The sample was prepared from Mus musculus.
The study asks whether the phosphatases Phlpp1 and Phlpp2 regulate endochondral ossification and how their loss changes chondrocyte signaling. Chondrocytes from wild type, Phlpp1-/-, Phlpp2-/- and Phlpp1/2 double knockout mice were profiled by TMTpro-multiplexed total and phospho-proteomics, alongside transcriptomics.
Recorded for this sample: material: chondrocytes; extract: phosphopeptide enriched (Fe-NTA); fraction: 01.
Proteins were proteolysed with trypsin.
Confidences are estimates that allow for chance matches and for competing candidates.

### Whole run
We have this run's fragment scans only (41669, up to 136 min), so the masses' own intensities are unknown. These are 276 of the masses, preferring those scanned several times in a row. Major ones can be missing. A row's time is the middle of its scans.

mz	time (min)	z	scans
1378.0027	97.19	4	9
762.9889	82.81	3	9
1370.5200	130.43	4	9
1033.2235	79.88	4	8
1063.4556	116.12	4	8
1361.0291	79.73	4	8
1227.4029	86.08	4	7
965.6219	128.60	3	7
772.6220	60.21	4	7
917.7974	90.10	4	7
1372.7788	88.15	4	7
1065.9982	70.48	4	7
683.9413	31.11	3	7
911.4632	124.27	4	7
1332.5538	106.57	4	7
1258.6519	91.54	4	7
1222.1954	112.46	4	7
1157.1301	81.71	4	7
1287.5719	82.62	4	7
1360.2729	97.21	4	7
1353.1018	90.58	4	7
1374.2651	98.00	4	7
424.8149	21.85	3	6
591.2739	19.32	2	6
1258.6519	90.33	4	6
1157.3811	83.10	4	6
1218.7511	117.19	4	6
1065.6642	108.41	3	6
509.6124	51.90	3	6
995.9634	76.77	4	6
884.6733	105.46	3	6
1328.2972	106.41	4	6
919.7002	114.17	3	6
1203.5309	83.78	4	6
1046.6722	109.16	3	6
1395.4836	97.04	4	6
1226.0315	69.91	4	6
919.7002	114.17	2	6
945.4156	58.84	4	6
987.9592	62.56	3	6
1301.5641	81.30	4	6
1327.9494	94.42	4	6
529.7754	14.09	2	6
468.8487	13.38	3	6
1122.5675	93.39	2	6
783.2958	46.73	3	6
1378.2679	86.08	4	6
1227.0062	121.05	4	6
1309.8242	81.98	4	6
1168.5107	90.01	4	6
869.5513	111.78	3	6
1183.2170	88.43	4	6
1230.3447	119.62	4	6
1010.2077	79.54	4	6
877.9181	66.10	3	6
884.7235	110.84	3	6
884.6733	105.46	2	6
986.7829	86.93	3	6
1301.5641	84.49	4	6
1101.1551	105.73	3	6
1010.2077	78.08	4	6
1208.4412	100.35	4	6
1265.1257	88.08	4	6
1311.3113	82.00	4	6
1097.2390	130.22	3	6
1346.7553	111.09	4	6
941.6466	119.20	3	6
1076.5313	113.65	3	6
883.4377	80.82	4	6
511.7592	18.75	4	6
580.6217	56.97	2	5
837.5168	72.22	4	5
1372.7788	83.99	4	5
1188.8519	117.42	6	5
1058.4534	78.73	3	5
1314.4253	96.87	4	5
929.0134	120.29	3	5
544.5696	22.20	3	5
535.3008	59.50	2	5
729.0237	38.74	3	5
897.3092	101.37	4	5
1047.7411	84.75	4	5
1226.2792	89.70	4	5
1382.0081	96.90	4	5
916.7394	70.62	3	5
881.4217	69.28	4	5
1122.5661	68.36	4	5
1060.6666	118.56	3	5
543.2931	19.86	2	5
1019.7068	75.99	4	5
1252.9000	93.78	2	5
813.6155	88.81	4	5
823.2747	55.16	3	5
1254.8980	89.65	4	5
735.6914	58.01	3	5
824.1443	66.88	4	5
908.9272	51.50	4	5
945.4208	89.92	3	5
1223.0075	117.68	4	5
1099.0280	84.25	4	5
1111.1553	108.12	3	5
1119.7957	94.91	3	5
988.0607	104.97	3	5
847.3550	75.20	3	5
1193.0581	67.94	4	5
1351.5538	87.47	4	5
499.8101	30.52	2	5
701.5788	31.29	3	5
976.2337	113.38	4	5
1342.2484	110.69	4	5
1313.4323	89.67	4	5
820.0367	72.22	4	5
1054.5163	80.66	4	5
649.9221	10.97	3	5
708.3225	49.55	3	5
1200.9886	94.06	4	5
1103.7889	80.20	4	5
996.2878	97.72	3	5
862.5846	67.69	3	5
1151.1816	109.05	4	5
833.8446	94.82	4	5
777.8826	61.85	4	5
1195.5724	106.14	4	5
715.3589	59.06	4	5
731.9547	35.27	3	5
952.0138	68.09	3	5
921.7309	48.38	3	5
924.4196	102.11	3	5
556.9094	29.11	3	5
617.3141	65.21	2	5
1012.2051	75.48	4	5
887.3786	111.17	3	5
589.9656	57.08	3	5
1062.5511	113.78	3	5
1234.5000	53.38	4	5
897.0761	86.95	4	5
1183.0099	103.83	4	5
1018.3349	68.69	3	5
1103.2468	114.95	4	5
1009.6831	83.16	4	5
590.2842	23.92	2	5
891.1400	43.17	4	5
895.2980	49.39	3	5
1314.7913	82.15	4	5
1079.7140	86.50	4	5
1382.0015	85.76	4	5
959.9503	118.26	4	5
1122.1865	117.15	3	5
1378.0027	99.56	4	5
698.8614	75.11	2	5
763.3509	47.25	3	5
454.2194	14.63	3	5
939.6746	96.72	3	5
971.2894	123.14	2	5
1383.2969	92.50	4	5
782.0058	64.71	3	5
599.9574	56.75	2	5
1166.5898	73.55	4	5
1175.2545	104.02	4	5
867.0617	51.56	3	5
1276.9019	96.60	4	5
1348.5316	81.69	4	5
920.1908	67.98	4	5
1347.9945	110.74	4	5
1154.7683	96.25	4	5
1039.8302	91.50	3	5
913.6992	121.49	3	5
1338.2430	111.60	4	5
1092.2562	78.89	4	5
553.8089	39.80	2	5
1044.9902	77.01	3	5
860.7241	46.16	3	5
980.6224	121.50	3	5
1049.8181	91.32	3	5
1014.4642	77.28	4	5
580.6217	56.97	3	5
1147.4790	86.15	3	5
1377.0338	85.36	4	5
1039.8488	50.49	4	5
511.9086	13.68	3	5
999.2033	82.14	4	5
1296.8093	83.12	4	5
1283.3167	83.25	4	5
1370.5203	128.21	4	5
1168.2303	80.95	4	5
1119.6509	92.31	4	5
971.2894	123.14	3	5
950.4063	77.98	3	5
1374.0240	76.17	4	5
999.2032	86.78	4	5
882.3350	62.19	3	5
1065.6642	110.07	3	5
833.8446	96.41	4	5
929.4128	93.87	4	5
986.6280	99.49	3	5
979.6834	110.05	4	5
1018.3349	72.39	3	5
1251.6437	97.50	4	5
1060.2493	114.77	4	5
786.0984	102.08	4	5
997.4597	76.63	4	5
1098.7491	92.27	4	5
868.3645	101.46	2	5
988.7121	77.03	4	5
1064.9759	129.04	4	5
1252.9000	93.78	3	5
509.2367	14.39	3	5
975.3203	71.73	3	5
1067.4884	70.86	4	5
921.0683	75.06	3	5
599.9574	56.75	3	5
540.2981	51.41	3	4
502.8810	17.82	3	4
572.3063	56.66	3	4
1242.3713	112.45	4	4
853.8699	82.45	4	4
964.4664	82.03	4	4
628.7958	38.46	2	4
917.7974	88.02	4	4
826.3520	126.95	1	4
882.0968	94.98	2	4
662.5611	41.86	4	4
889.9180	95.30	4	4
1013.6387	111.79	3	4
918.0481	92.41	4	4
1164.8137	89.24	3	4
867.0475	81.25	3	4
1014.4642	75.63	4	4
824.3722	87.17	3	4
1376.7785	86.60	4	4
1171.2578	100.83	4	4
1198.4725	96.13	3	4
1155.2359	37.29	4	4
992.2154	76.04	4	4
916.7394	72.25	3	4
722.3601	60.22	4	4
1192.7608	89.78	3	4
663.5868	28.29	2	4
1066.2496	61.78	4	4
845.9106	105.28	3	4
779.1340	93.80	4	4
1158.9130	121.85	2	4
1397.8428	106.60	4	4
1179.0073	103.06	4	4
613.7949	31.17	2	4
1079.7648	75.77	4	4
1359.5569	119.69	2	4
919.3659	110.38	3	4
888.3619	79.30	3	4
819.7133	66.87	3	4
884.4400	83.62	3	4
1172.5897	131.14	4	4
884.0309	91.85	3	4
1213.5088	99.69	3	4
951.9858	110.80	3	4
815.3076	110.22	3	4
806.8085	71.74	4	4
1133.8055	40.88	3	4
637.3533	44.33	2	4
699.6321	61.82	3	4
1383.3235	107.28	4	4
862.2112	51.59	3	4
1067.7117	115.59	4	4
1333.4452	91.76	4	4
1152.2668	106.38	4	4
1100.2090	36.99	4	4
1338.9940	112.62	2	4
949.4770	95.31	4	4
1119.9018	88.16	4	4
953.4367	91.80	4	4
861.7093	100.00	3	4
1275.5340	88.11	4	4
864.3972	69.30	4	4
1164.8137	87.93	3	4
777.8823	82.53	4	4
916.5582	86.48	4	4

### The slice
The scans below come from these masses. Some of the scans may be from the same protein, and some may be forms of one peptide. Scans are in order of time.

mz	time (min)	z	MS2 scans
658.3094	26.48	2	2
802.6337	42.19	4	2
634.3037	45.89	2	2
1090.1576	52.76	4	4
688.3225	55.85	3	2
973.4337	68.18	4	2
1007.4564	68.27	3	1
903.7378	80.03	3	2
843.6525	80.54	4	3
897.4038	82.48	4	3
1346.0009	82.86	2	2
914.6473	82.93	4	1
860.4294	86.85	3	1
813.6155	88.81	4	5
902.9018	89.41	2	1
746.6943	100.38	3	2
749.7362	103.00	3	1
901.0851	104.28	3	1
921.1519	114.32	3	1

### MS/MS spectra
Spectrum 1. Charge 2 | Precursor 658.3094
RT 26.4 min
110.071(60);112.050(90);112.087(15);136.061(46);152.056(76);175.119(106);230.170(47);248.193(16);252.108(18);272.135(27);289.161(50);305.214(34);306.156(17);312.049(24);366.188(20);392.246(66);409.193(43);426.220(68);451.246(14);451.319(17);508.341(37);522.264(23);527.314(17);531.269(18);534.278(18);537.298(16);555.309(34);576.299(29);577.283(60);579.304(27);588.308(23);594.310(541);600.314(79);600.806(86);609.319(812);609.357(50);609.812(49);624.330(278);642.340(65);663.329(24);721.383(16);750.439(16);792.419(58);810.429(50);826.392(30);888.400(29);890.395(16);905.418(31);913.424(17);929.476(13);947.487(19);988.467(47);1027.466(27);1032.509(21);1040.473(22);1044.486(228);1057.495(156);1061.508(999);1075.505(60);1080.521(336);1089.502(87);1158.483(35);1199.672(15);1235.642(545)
Candidate sequences:
  [TMTpro]-SYS[Phospho]PAHNR [99%]
Ions assigned:
110.071  H immonium
112.087  R-NH3 immonium
175.119  y1
272.135  y2-NH3
289.161  y2
305.214  cleaved tag
306.156  int PAH
392.246  b1
409.193  y3-NH3
426.220  y3
522.264  b7-H3PO4++
527.314  a2
537.298  b2-H2O
555.309  b2
577.283  y5-NH3
594.310  y5
609.319  prec-H3PO4++
624.330  b3-H3PO4
663.329  y6-H3PO4
721.383  b4-H3PO4
792.419  b5-H3PO4
826.392  y7-H3PO4
890.395  b5
929.476  b6-H3PO4

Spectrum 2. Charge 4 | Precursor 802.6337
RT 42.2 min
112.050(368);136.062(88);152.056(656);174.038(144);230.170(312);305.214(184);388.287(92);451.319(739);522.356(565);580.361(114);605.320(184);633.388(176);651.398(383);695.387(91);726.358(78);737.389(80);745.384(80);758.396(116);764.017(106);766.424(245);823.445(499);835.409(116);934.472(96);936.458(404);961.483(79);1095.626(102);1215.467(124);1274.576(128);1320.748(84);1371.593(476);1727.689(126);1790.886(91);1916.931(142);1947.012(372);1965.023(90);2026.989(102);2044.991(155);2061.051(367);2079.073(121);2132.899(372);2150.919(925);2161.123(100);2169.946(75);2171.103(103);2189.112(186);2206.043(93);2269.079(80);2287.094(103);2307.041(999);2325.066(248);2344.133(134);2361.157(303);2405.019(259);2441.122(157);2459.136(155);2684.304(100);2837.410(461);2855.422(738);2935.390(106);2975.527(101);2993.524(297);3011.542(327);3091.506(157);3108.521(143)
Candidate sequences:
  [TMTpro]-SS[Phospho]SK[TMTpro]DS[Phospho]RPSQAAGDNQGDEAK[TMTpro] [20%]
  [TMTpro]-S[Phospho]SSK[TMTpro]DS[Phospho]RPSQAAGDNQGDEAK[TMTpro] [20%]
  [TMTpro]-SSS[Phospho]K[TMTpro]DS[Phospho]RPSQAAGDNQGDEAK[TMTpro] [15%]
  [TMTpro]-SS[Phospho]SK[TMTpro]DSRPS[Phospho]QAAGDNQGDEAK[TMTpro] [10%]
These differ only in where the modification sits.
Ions assigned (best match):
305.214  cleaved tag
451.319  y1
522.356  y2
633.388  y3-H2O
651.398  y3
758.396  b8-H3PO4++
766.424  y4
823.445  y5
934.472  y6-NH3
1095.626  b5-H3PO4
1916.931  y16-H3PO4
2044.991  b14-H3PO4
2287.094  b16-H3PO4
2459.136  b18-H3PO4

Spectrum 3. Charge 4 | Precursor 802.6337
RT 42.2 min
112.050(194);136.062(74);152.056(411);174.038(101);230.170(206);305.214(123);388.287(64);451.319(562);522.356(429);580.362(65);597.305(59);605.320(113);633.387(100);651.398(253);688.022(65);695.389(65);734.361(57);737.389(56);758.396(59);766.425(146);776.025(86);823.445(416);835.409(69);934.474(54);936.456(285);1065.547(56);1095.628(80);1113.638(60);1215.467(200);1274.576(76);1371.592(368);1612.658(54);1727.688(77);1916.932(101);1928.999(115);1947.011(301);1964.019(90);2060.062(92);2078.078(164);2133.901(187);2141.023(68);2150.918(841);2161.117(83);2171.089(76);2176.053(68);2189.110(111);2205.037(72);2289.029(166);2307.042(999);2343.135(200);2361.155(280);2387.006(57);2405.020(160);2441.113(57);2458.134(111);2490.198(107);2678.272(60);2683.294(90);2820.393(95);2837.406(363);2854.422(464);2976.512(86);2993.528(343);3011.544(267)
Candidate sequences:
  [TMTpro]-S[Phospho]SSK[TMTpro]DS[Phospho]RPSQAAGDNQGDEAK[TMTpro] [30%]
  [TMTpro]-SS[Phospho]SK[TMTpro]DS[Phospho]RPSQAAGDNQGDEAK[TMTpro] [25%]
  [TMTpro]-SSS[Phospho]K[TMTpro]DS[Phospho]RPSQAAGDNQGDEAK[TMTpro] [20%]
  [TMTpro]-S[Phospho]SSK[TMTpro]DSRPS[Phospho]QAAGDNQGDEAK[TMTpro] [5%]
These differ only in where the modification sits.
Ions assigned (best match):
305.214  cleaved tag
451.319  y1
522.356  y2
597.305  b5++
633.387  y3-H2O
651.398  y3
758.396  b8-H3PO4++
766.425  y4
823.445  y5
934.474  y6-NH3
1065.547  y7
1095.628  b5-H3PO4
1916.932  y16-H3PO4

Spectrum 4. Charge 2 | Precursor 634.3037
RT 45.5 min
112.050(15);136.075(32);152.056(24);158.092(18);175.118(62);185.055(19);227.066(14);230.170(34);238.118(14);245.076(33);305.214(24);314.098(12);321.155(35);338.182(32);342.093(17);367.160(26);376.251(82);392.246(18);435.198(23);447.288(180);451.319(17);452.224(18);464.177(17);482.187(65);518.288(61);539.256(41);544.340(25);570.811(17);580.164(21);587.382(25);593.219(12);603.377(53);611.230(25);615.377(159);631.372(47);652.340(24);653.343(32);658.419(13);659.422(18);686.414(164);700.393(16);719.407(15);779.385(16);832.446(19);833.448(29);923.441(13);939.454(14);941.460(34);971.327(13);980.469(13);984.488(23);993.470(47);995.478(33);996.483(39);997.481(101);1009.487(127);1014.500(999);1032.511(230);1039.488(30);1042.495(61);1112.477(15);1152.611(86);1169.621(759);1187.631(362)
Candidate sequences:
  [TMTpro]-SGS[Phospho]ISNYR [85%]
Ions assigned:
136.075  Y immonium
158.092  y1-NH3
175.118  y1
305.214  cleaved tag
321.155  y2-NH3
338.182  y2
392.246  b1
435.198  y3-NH3
452.224  y3
518.288  b3-H3PO4
539.256  y4
631.372  b4-H3PO4
652.340  y5
832.446  b6-H3PO4

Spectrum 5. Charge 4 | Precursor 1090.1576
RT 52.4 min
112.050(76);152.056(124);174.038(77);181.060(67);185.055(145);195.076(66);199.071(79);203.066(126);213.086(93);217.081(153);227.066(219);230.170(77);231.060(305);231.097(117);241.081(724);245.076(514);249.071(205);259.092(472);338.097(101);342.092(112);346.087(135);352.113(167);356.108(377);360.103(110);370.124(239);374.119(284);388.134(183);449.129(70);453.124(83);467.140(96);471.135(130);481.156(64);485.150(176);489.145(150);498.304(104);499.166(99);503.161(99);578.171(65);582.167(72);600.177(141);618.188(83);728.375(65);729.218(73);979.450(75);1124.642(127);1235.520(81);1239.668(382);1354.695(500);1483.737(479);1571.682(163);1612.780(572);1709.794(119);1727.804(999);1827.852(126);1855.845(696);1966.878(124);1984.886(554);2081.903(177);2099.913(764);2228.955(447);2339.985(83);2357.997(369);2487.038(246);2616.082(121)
Candidate sequences:
  [TMTpro]-K[TMTpro]EEEDDEEDEEDEEEEEEEEDEDEEEDDDD [90%]
Ions assigned:
231.060  y2-H2O
249.071  y2
342.092  int EDD-H2O
346.087  y3-H2O
356.108  int EED-H2O
360.103  int EDD
370.124  int EEE-H2O
374.119  int EED
388.134  int EEE
489.145  int EEDD
498.304  b3++
503.161  int EEED
1124.642  b4
1235.520  b15-H2O++
1239.668  b5
1354.695  b6
1483.737  b7
1612.780  b8
1709.794  b9-H2O
1727.804  b9

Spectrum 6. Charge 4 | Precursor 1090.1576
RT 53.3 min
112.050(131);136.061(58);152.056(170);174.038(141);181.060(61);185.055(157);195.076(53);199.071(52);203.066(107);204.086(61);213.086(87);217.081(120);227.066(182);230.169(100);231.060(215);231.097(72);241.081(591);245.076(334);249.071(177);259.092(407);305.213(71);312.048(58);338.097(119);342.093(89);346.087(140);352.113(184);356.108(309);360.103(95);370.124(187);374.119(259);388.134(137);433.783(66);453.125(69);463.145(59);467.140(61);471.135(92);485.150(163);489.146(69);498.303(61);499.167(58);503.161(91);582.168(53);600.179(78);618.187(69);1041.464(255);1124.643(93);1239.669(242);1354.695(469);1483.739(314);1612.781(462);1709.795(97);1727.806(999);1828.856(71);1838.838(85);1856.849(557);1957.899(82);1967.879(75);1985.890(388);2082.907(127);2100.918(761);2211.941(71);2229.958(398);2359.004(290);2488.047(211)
Same precursor as scan 5. The peaks in common include that scan's b3++, b4, b5, b6, b7, b8, b9 and y2.
Candidate sequences:
  [TMTpro]-K[TMTpro]EEEDDEEDEEDEEEEEEEEDEDEEEDDDD [99%]
Ions assigned:
217.081  int ED-CO
227.066  int ED-H2O
231.060  y2-H2O
231.097  int EE-CO
241.081  int EE-H2O
245.076  int ED
249.071  y2
259.092  int EE
305.213  cleaved tag
342.093  int EDD-H2O
346.087  y3-H2O
356.108  int EED-H2O
360.103  int EDD
370.124  int EEE-H2O
374.119  int EED
388.134  int EEE
433.783  b2++
489.146  int EEDD
498.303  b3++
503.161  int EEED
1124.643  b4
1239.669  b5
1354.695  b6
1483.739  b7
1612.781  b8
1709.795  b9-H2O
1727.806  b9
1828.856  a10
1838.838  b10-H2O
1856.849  b10
1957.899  a11
1967.879  b11-H2O
1985.890  b11
2082.907  b12-H2O
2100.918  b12
2211.941  b13-H2O
2229.958  b13
2359.004  b14
2488.047  b15

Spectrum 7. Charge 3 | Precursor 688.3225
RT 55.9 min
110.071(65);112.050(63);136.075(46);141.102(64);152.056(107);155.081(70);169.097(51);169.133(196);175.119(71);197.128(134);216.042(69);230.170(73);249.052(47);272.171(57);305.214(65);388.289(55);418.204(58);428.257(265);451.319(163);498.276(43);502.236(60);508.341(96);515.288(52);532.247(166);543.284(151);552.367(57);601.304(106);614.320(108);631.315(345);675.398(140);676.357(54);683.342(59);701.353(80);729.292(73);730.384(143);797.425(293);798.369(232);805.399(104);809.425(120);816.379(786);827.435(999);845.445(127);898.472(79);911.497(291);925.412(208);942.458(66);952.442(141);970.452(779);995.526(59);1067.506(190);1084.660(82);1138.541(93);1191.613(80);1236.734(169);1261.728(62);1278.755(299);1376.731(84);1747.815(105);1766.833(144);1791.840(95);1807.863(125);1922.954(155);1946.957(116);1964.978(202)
Candidate sequences: unidentified

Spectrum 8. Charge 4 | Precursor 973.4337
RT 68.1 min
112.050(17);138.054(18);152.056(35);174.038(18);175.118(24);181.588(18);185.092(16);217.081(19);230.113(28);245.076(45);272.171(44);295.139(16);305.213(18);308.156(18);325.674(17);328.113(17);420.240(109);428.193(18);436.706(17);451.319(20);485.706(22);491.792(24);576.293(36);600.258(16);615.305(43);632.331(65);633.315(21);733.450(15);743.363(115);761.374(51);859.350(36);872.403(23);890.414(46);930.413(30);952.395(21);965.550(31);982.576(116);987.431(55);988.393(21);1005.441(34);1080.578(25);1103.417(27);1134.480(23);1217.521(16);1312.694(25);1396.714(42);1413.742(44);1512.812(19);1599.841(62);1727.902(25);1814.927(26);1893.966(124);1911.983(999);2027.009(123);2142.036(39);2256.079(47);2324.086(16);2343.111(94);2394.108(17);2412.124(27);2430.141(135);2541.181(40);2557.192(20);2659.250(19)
Candidate sequences:
  [TMTpro]-DSS[Phospho]GQEDETQSSNDDPSQSVTSQDAQEIIRPR [50%]
  [TMTpro]-DS[Phospho]SGQEDETQSSNDDPSQSVTSQDAQEIIRPR [45%]
These differ only in where the modification sits.
Ions assigned (best match):
175.118  y1
185.092  int PS
217.081  int ED-CO
230.113  int TQ
245.076  int ED
272.171  y2
305.213  cleaved tag
328.113  int DDP
420.240  b1
491.792  y8++
576.293  b3-H3PO4
633.315  b4-H3PO4
761.374  b5-H3PO4
859.350  b5
890.414  b6-H3PO4
965.550  y8-NH3
982.576  y8
988.393  b6
1005.441  b7-H3PO4
1080.578  y9-NH3
1103.417  b7
1134.480  b8-H3PO4
1312.694  y11
1396.714  y12-NH3
1413.742  y12
1512.812  y13
1599.841  y14
1727.902  y15
1814.927  y16
1893.966  y17-H2O
1911.983  y17
2027.009  y18
2142.036  y19
2256.079  y20
2343.111  y21
2412.124  y22-H2O
2430.141  y22
2541.181  y23-NH3
2659.250  y24

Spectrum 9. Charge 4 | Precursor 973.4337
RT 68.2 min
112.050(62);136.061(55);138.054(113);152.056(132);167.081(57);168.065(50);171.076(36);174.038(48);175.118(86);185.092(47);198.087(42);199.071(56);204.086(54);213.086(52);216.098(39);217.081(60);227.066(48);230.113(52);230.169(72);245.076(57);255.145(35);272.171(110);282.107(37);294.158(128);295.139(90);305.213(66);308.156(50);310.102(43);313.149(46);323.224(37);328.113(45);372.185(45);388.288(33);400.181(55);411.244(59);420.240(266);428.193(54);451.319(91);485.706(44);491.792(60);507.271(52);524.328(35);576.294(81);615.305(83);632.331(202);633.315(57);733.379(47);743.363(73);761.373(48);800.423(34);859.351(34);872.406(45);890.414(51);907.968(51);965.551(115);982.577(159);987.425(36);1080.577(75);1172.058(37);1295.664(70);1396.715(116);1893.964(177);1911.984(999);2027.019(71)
Candidate sequences:
  [TMTpro]-DSS[Phospho]GQEDETQSSNDDPSQSVTSQDAQEIIRPR [85%]
Ions assigned:
167.081  int PS-H2O
175.118  y1
185.092  int PS
198.087  int QS-H2O
213.086  int DP
216.098  int QS
217.081  int ED-CO
227.066  int ED-H2O
230.113  int TQ
245.076  int ED
255.145  y2-NH3
272.171  y2
295.139  int PSQ-H2O
305.213  cleaved tag
313.149  int PSQ
328.113  int DDP
400.181  int PSQS
411.244  y3-NH3
420.240  b1
491.792  y8++
507.271  b2
524.328  y4-NH3
576.294  b3-H3PO4
633.315  b4-H3PO4
761.373  b5-H3PO4
800.423  y14++
859.351  b5
890.414  b6-H3PO4
907.968  y16++
965.551  y8-NH3
982.577  y8
1080.577  y9-NH3
1172.058  y21++
1295.664  y11-NH3
1396.715  y12-NH3
1893.964  y17-H2O
1911.984  y17
2027.019  y18

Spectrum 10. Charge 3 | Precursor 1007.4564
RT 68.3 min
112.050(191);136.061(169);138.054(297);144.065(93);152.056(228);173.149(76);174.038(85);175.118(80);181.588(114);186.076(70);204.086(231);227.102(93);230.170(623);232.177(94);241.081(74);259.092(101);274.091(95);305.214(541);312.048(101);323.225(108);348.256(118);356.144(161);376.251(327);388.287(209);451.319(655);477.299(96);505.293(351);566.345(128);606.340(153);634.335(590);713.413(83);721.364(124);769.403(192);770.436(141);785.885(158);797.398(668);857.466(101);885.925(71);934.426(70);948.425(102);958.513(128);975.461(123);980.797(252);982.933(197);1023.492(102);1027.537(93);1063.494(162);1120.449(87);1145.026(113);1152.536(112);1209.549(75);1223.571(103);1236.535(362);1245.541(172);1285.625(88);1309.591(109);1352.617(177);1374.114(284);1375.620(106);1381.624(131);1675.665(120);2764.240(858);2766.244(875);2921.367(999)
Candidate sequences:
  [TMTpro]-AEEYPEEAEEREES[Phospho]TSGFDK[TMTpro] [99%]
Ions assigned:
227.102  int PE
241.081  int EE-H2O
259.092  int EE
305.214  cleaved tag
348.256  a1
356.144  int PEE
376.251  b1
451.319  y1
477.299  a2
505.293  b2
566.345  y2
606.340  a3
634.335  b3
713.413  y3
721.364  y10-H3PO4++
769.403  a4
770.436  y4
785.885  y11-H3PO4++
797.398  b4
857.466  y5
885.925  y13-H3PO4++
948.425  b13++
958.513  y6
982.933  b14-H3PO4++
1023.492  b6
1027.537  y7-H3PO4
1063.494  y16-H3PO4++
1145.026  y17-H3PO4++
1152.536  b7
1209.549  y18-H3PO4++
1223.571  b8
1236.535  y8-H2O
1285.625  y9-H3PO4
1352.617  b9

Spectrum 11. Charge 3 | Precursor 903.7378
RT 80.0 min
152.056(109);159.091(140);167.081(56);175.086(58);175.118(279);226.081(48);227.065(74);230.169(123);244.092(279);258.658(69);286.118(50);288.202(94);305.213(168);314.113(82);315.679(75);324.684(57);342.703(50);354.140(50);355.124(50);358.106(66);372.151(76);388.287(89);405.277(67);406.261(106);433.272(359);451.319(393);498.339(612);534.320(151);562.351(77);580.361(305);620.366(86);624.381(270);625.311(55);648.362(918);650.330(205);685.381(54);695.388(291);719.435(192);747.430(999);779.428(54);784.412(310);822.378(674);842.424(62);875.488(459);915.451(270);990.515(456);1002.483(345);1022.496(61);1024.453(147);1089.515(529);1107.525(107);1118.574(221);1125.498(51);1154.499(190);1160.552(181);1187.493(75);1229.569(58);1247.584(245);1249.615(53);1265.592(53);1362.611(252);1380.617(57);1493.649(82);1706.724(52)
Candidate sequences:
  [TMTpro]-QTNVQDQMDSASSMC[Carbamidomethyl]GS[Phospho]PLIR [99%]
Ions assigned:
175.118  y1
244.092  int QD
288.202  y2
305.213  cleaved tag
372.151  int QDQ
405.277  a1
433.272  b1
498.339  y4
534.320  b2
620.366  a3
624.381  y6-H3PO4
648.362  b3
719.435  a4
747.430  b4
784.412  y7-H3PO4
875.488  b5
915.451  y8-H3PO4
990.515  b6
1002.483  y9-H3PO4
1089.515  y10-H3PO4
1118.574  b7
1160.552  y11-H3PO4
1187.493  y10
1247.584  y12-H3PO4
1249.615  b8
1362.611  y13-H3PO4
1493.649  y14-H3PO4

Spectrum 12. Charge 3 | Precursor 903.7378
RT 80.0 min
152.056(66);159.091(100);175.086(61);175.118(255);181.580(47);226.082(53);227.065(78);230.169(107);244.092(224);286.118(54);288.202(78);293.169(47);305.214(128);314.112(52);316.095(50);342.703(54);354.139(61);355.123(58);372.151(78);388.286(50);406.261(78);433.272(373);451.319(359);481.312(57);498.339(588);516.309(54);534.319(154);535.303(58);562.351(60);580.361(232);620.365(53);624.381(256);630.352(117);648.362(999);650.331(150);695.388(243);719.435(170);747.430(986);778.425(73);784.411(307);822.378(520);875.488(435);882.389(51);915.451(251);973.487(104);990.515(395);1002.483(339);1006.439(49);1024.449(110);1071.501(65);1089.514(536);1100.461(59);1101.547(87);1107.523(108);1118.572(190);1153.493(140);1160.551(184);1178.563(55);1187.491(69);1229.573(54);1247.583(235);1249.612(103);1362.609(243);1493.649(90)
The same precursor as scan 11 and at about the same time. Recurring here: that scan's b5, b6, b7, b8, y1, y2, y4 and y10.
Candidate sequences:
  [TMTpro]-QTNVQDQMDSASSMC[Carbamidomethyl]GS[Phospho]PLIR [99%]
Ions assigned:
175.118  y1
244.092  int QD
288.202  y2
305.214  cleaved tag
372.151  int QDQ
433.272  b1
481.312  y4-NH3
498.339  y4
516.309  b2-H2O
534.319  b2
620.365  a3
624.381  y6-H3PO4
630.352  b3-H2O
648.362  b3
719.435  a4
747.430  b4
784.411  y7-H3PO4
875.488  b5
882.389  y7
915.451  y8-H3PO4
973.487  b6-NH3
990.515  b6
1002.483  y9-H3PO4
1089.514  y10-H3PO4
1100.461  y9
1101.547  b7-NH3
1118.572  b7
1160.551  y11-H3PO4
1187.491  y10
1247.583  y12-H3PO4
1249.612  b8
1362.609  y13-H3PO4
1493.649  y14-H3PO4

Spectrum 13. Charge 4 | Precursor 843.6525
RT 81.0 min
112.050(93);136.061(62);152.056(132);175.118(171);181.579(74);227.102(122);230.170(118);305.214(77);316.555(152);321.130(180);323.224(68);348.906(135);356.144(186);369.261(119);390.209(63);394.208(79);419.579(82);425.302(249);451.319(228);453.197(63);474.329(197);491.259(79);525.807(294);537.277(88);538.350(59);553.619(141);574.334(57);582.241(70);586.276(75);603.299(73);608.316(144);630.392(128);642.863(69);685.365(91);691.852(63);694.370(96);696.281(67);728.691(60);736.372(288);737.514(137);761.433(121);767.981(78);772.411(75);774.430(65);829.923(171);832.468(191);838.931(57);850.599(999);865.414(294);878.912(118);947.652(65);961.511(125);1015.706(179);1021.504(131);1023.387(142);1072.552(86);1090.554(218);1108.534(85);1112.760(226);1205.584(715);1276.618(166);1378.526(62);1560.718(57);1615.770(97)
Candidate sequences:
  [TMTpro]-EK[TMTpro]DS[Phospho]PHMQDPNQADEEAMTQIIR [98%]
Ions assigned:
175.118  y1
305.214  cleaved tag
525.807  b4-H3PO4++
574.334  b5-H3PO4++
586.276  b9+++
603.299  y10++
630.392  y5
642.863  b6-H3PO4++
691.852  b6++
761.433  y6
772.411  b8-H3PO4++
829.923  b9-H3PO4++
832.468  y7
878.912  b9++
961.511  y8
1072.552  y9-H2O
1090.554  y9
1205.584  y10
1276.618  y11
1615.770  y14

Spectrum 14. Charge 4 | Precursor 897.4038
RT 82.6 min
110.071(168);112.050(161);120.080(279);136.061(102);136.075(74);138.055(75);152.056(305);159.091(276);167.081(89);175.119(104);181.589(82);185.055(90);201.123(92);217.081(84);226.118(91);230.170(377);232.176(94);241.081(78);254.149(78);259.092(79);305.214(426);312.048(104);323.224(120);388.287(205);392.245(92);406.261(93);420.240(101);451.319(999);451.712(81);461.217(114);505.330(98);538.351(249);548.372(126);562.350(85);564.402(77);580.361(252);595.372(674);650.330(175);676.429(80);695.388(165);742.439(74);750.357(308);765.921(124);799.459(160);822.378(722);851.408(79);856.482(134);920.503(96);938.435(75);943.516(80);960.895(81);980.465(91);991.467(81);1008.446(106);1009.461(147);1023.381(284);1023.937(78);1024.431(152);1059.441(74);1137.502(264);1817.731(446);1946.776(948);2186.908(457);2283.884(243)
Candidate sequences:
  [TMTpro]-DSQDTSAEQS[Phospho]DHDDEVASLASASGGFGSK[TMTpro] [95%]
Ions assigned:
110.071  H immonium
120.080  F immonium
201.123  int SL
217.081  int DT
305.214  cleaved tag
392.245  a1
420.240  b1
451.319  y1
538.351  y2
595.372  y3
742.439  y4
750.357  b4
799.459  y5
851.408  b5
856.482  y6
938.435  b6
943.516  y7
991.467  b7-H2O
1817.731  b14-H3PO4
1946.776  b15-H3PO4
2283.884  b18-H2O

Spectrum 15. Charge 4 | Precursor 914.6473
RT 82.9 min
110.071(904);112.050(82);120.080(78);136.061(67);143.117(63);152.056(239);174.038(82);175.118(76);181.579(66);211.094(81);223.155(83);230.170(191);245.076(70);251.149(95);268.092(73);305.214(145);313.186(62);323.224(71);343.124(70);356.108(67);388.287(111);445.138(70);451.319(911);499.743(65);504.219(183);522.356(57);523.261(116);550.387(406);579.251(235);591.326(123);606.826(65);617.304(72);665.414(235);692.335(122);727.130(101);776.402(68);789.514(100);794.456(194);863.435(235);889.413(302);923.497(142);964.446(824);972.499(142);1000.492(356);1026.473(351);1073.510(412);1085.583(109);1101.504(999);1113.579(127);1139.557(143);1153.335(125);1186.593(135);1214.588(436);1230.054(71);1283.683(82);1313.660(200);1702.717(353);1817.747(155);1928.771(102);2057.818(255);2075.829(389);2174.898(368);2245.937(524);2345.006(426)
Candidate sequences:
  [TMTpro]-EAADGY[Phospho]QRC[Carbamidomethyl]M[Oxidation]MAQY[Phospho]NRHDSPEDVK[TMTpro] [25%]
  [TMTpro]-EAADGY[Phospho]QRC[Carbamidomethyl]M[Oxidation]MAQYNRHDS[Phospho]PEDVK[TMTpro] [15%]
  [TMTpro]-EAADGY[Phospho]QRC[Carbamidomethyl]MM[Oxidation]AQYNRHDS[Phospho]PEDVK[TMTpro] [15%]
  [TMTpro]-EAADGYQRC[Carbamidomethyl]M[Oxidation]MAQY[Phospho]NRHDS[Phospho]PEDVK[TMTpro] [5%]
These differ only in where the modification sits.
Ions assigned (best match):
110.071  H immonium
305.214  cleaved tag
451.319  y1
550.387  y2
665.414  y3
794.456  y4

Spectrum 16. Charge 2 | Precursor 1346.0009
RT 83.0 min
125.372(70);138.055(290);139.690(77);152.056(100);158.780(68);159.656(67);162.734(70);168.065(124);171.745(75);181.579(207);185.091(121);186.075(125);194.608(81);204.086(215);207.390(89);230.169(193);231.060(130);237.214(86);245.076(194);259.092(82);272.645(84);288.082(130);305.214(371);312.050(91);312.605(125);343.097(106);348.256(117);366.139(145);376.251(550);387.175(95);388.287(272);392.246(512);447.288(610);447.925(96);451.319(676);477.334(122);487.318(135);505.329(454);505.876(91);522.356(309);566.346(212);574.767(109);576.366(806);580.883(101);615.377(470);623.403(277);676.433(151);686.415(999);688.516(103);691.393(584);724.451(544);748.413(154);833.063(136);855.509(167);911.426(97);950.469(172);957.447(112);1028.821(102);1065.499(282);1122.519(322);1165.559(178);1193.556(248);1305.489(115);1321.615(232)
Candidate sequences: not identified

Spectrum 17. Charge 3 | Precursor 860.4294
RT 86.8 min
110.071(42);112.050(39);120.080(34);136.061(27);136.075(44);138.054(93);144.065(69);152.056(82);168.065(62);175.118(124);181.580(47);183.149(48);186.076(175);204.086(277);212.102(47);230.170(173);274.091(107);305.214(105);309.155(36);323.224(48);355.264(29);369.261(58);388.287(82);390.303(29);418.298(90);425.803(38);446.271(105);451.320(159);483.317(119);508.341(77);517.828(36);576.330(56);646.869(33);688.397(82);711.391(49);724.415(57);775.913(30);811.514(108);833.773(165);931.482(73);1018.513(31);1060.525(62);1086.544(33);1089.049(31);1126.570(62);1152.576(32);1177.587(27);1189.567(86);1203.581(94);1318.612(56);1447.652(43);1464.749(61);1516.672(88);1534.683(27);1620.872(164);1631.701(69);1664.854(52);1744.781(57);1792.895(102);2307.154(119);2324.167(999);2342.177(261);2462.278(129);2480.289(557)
Candidate sequences:
  [TMTpro]-K[TMTpro]IDS[Phospho]EEEENELEALSR [99%]
Ions assigned:
175.118  y1
305.214  cleaved tag
369.261  b1++
425.803  b2++
446.271  y4
483.317  b3++
517.828  b4-H3PO4++
646.869  b6-H3PO4++
688.397  y6
711.391  b7-H3PO4++
775.913  b8-H3PO4++
931.482  y8
1018.513  b12-H3PO4++
1060.525  y9
1189.567  y10
1318.612  y11
1447.652  y12
1516.672  y13-H3PO4
1631.701  y14-H3PO4
1664.854  b9-H3PO4
1744.781  y15-H3PO4

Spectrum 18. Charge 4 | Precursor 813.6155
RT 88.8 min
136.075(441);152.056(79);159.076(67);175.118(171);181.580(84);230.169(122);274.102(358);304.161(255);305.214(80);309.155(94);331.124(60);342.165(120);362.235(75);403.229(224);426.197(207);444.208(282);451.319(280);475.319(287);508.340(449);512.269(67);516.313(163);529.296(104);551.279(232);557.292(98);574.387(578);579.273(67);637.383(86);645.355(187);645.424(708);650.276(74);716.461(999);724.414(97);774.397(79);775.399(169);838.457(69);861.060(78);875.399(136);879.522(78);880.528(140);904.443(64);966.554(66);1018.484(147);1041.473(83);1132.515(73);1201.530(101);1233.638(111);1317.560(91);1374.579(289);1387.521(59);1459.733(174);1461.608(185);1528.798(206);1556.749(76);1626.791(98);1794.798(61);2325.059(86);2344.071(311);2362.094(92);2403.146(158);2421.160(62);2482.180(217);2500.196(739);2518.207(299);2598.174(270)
Candidate sequences: no reliable match

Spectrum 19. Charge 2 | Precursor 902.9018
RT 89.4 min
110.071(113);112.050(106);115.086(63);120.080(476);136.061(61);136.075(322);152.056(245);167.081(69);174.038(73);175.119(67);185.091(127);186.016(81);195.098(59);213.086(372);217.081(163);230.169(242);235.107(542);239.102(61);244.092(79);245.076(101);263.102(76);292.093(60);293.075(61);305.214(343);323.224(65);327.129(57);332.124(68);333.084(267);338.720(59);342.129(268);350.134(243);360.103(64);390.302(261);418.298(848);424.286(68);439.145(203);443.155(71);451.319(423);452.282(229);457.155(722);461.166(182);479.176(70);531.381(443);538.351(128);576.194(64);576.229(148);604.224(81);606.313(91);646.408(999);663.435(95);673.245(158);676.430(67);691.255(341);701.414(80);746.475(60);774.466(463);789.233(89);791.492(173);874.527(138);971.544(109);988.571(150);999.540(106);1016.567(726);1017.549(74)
Candidate sequences:
  [TMTpro]-LLDQQNPDEDFS[Phospho] [99%]
Ions assigned:
120.080  F immonium
185.091  int PD-CO
186.016  y1
213.086  int PD
217.081  int DE-CO
235.107  y2-H3PO4
244.092  int DQ
245.076  int DE
263.102  int DF
305.214  cleaved tag
327.129  int NPD
333.084  y2
342.129  int PDE
350.134  y3-H3PO4
360.103  int DED
390.302  a1
418.298  b1
457.155  int PDED
479.176  y4-H3PO4
531.381  b2
604.224  int PDEDF
646.408  b3
691.255  y6-H3PO4
746.475  a4
774.466  b4
789.233  y6
988.571  a6
999.540  b6-NH3
1016.567  b6

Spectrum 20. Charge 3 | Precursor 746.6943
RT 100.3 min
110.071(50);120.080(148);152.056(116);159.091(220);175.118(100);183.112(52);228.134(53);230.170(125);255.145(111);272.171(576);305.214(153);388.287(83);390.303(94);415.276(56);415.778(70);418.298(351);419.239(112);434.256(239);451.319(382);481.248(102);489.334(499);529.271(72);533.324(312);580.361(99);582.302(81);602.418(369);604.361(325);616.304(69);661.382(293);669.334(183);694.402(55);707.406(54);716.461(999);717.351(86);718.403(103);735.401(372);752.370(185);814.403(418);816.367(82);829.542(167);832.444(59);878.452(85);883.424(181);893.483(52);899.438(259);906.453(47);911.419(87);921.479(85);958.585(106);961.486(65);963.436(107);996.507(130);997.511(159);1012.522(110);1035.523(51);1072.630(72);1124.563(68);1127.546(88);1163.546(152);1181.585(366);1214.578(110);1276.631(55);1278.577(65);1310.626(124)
Candidate sequences:
  [TMTpro]-LGEMWNNLS[Phospho]DNEK[TMTpro] [95%]
Ions assigned:
159.091  W immonium
305.214  cleaved tag
390.303  a1
418.298  b1
451.319  y1
580.361  y2
604.361  b3
694.402  y3
707.406  a4
735.401  b4
878.452  y5-H3PO4
893.483  a5
921.479  b5
1035.523  b6

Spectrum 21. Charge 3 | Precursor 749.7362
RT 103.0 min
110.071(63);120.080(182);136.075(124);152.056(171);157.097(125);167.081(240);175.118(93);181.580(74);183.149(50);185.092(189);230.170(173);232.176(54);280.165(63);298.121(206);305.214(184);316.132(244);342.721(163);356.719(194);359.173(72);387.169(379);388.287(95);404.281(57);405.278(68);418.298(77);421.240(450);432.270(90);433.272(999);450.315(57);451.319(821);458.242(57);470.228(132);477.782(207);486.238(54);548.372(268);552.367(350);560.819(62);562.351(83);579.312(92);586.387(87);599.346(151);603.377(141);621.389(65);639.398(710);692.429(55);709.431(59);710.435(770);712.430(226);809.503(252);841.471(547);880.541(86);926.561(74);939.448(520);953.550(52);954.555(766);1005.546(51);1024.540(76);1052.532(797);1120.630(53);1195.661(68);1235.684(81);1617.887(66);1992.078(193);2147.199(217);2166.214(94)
Candidate sequences:
  [TMTpro]-QPS[Phospho]IELPSMAVASTK[TMTpro] [99%]
Ions assigned:
157.097  int PS-CO
167.081  int PS-H2O
185.092  int PS
298.121  int PSM-H2O
305.214  cleaved tag
316.132  int PSM
387.169  int PSMA
405.278  a1
433.272  b1
451.319  y1
486.238  int PSMAV
552.367  y2
599.346  b3-H3PO4
621.389  y3-H2O
639.398  y3
692.429  y4-H2O
710.435  y4
712.430  b4-H3PO4
809.503  y5
841.471  b5-H3PO4
880.541  y6
939.448  b5
954.555  b6-H3PO4
1024.540  a6
1052.532  b6
1195.661  y9

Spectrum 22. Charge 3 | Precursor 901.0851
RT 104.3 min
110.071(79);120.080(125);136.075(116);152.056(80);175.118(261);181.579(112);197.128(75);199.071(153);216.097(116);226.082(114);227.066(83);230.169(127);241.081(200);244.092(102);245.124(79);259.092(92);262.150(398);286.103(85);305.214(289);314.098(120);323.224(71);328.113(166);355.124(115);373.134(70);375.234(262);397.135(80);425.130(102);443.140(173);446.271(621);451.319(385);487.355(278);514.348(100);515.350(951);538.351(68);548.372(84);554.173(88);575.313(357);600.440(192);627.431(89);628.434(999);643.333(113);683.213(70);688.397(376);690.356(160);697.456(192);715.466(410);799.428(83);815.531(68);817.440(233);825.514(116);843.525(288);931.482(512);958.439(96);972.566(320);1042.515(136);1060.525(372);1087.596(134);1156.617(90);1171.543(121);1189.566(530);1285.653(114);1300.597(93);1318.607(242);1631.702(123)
Candidate sequences:
  [TMTpro]-PLLSQEDS[Phospho]EEEENELEALSR [99%]
Ions assigned:
175.118  y1
216.097  int SQ
226.082  int EN-H2O
241.081  int EE-H2O
244.092  int EN
245.124  y2-NH3
259.092  int EE
262.150  y2
305.214  cleaved tag
355.124  int QED-H2O
373.134  int QED
375.234  y3
446.271  y4
487.355  a2
515.350  b2
575.313  y5
600.440  a3
628.434  b3
688.397  y6
697.456  b4-H2O
715.466  b4
799.428  y7-H2O
815.531  a5
817.440  y7
825.514  b5-H2O
843.525  b5
931.482  y8
972.566  b6
1042.515  y9-H2O
1060.525  y9
1087.596  b7
1156.617  b8-H3PO4
1189.566  y10
1285.653  b9-H3PO4
1300.597  y11-H2O
1318.607  y11
1631.702  y14-H3PO4

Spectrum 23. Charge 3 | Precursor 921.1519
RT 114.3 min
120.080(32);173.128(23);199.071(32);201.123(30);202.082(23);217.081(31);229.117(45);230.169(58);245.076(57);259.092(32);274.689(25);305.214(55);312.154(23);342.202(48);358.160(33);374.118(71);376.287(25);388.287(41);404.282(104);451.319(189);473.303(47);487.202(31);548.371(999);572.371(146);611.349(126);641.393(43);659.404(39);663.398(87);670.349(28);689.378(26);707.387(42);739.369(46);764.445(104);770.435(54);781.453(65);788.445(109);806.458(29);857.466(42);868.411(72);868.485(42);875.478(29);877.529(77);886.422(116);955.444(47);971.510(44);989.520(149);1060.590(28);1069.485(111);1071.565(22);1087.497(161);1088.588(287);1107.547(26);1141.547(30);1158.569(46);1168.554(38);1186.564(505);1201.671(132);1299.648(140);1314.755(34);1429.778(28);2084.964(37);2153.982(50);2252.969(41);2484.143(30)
Candidate sequences:
  [TMTpro]-VS[Phospho]VSESNVLLDEEVLTDPK[TMTpro] [99%]
Ions assigned:
199.071  int SE-H2O
201.123  int LD-CO
202.082  int SN
217.081  int SE
229.117  int LD
245.076  int DE
259.092  int EE
274.689  y2++
305.214  cleaved tag
342.202  int LLD
358.160  int LDE
374.118  int DEE
376.287  a1
404.282  b1
451.319  y1
473.303  b2-H3PO4
487.202  int LDEE
548.371  y2
572.371  b3-H3PO4
659.404  b4-H3PO4
663.398  y3
670.349  b3
739.369  b4-H2O
764.445  y4
788.445  y11++
868.411  b5-H2O
875.478  b6-H3PO4
877.529  y5
886.422  b5
955.444  b6-H2O
989.520  b7-H3PO4
1069.485  b7-H2O
1087.497  b7
1088.588  b8-H3PO4
1158.569  a8
1168.554  b8-H2O
1186.564  b8
1201.671  b9-H3PO4
1299.648  b9
1314.755  b10-H3PO4
1429.778  b11-H3PO4

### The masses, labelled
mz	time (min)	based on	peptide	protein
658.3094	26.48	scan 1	[TMTpro]-SYS[Phospho]PAHNR	Thrap3
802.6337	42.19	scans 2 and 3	[TMTpro]-S[Phospho]SSK[TMTpro]DS[Phospho]RPSQAAGDNQGDEAK[TMTpro] (only a guess)	Thrap3, if the peptide is right
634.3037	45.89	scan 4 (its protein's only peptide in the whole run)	[TMTpro]-SGS[Phospho]ISNYR	Prkaa1 (rests on one peptide)
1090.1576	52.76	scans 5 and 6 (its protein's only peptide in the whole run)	[TMTpro]-K[TMTpro]EEEDDEEDEEDEEEEEEEEDEDEEEDDDD	Hmgb1 (rests on one peptide)
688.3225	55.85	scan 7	unlabelled	-
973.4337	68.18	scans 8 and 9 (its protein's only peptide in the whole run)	[TMTpro]-DSS[Phospho]GQEDETQSSNDDPSQSVTSQDAQEIIRPR	Mier1 (rests on one peptide)
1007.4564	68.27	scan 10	[TMTpro]-AEEYPEEAEEREES[Phospho]TSGFDK[TMTpro]	Thrap3
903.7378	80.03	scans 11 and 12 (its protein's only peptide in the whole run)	[TMTpro]-QTNVQDQMDSASSMC[Carbamidomethyl]GS[Phospho]PLIR	Snx16 (rests on one peptide)
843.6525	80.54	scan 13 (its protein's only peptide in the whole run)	[TMTpro]-EK[TMTpro]DS[Phospho]PHMQDPNQADEEAMTQIIR	Nfya (rests on one peptide)
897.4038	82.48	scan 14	[TMTpro]-DSQDTSAEQS[Phospho]DHDDEVASLASASGGFGSK[TMTpro]	Edc4
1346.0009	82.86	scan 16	unlabelled	-
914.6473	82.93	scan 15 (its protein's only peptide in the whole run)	[TMTpro]-EAADGY[Phospho]QRC[Carbamidomethyl]M[Oxidation]MAQY[Phospho]NRHDSPEDVK[TMTpro] (only a guess)	Stip1, if the peptide is right (rests on one peptide)
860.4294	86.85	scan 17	[TMTpro]-K[TMTpro]IDS[Phospho]EEEENELEALSR	a variant or close relative of Kif13a
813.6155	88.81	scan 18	unlabelled	-
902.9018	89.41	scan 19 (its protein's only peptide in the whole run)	[TMTpro]-LLDQQNPDEDFS[Phospho]	Crk (rests on one peptide)
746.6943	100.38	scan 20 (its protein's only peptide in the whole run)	[TMTpro]-LGEMWNNLS[Phospho]DNEK[TMTpro]	Hmgb3 (rests on one peptide)
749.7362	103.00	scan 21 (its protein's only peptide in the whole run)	[TMTpro]-QPS[Phospho]IELPSMAVASTK[TMTpro]	Lsp1 (rests on one peptide)
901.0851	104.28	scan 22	[TMTpro]-PLLSQEDS[Phospho]EEEENELEALSR	Kif13a
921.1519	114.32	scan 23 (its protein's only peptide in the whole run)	[TMTpro]-VS[Phospho]VSESNVLLDEEVLTDPK[TMTpro]	Nf1 (rests on one peptide)

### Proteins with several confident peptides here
- Scans 1 and 10: 2 peptides of Thyroid hormone receptor-associated protein 3 (Thrap3, Q569Z6). These scans cover residues 53-60 and 789-808 of its 951 residues. Scans 2 and 3 may belong here too.
- Scans 17 and 22: 2 peptides of Kinesin-like protein KIF13A (Kif13a, Q9EQW7) or of its close relatives.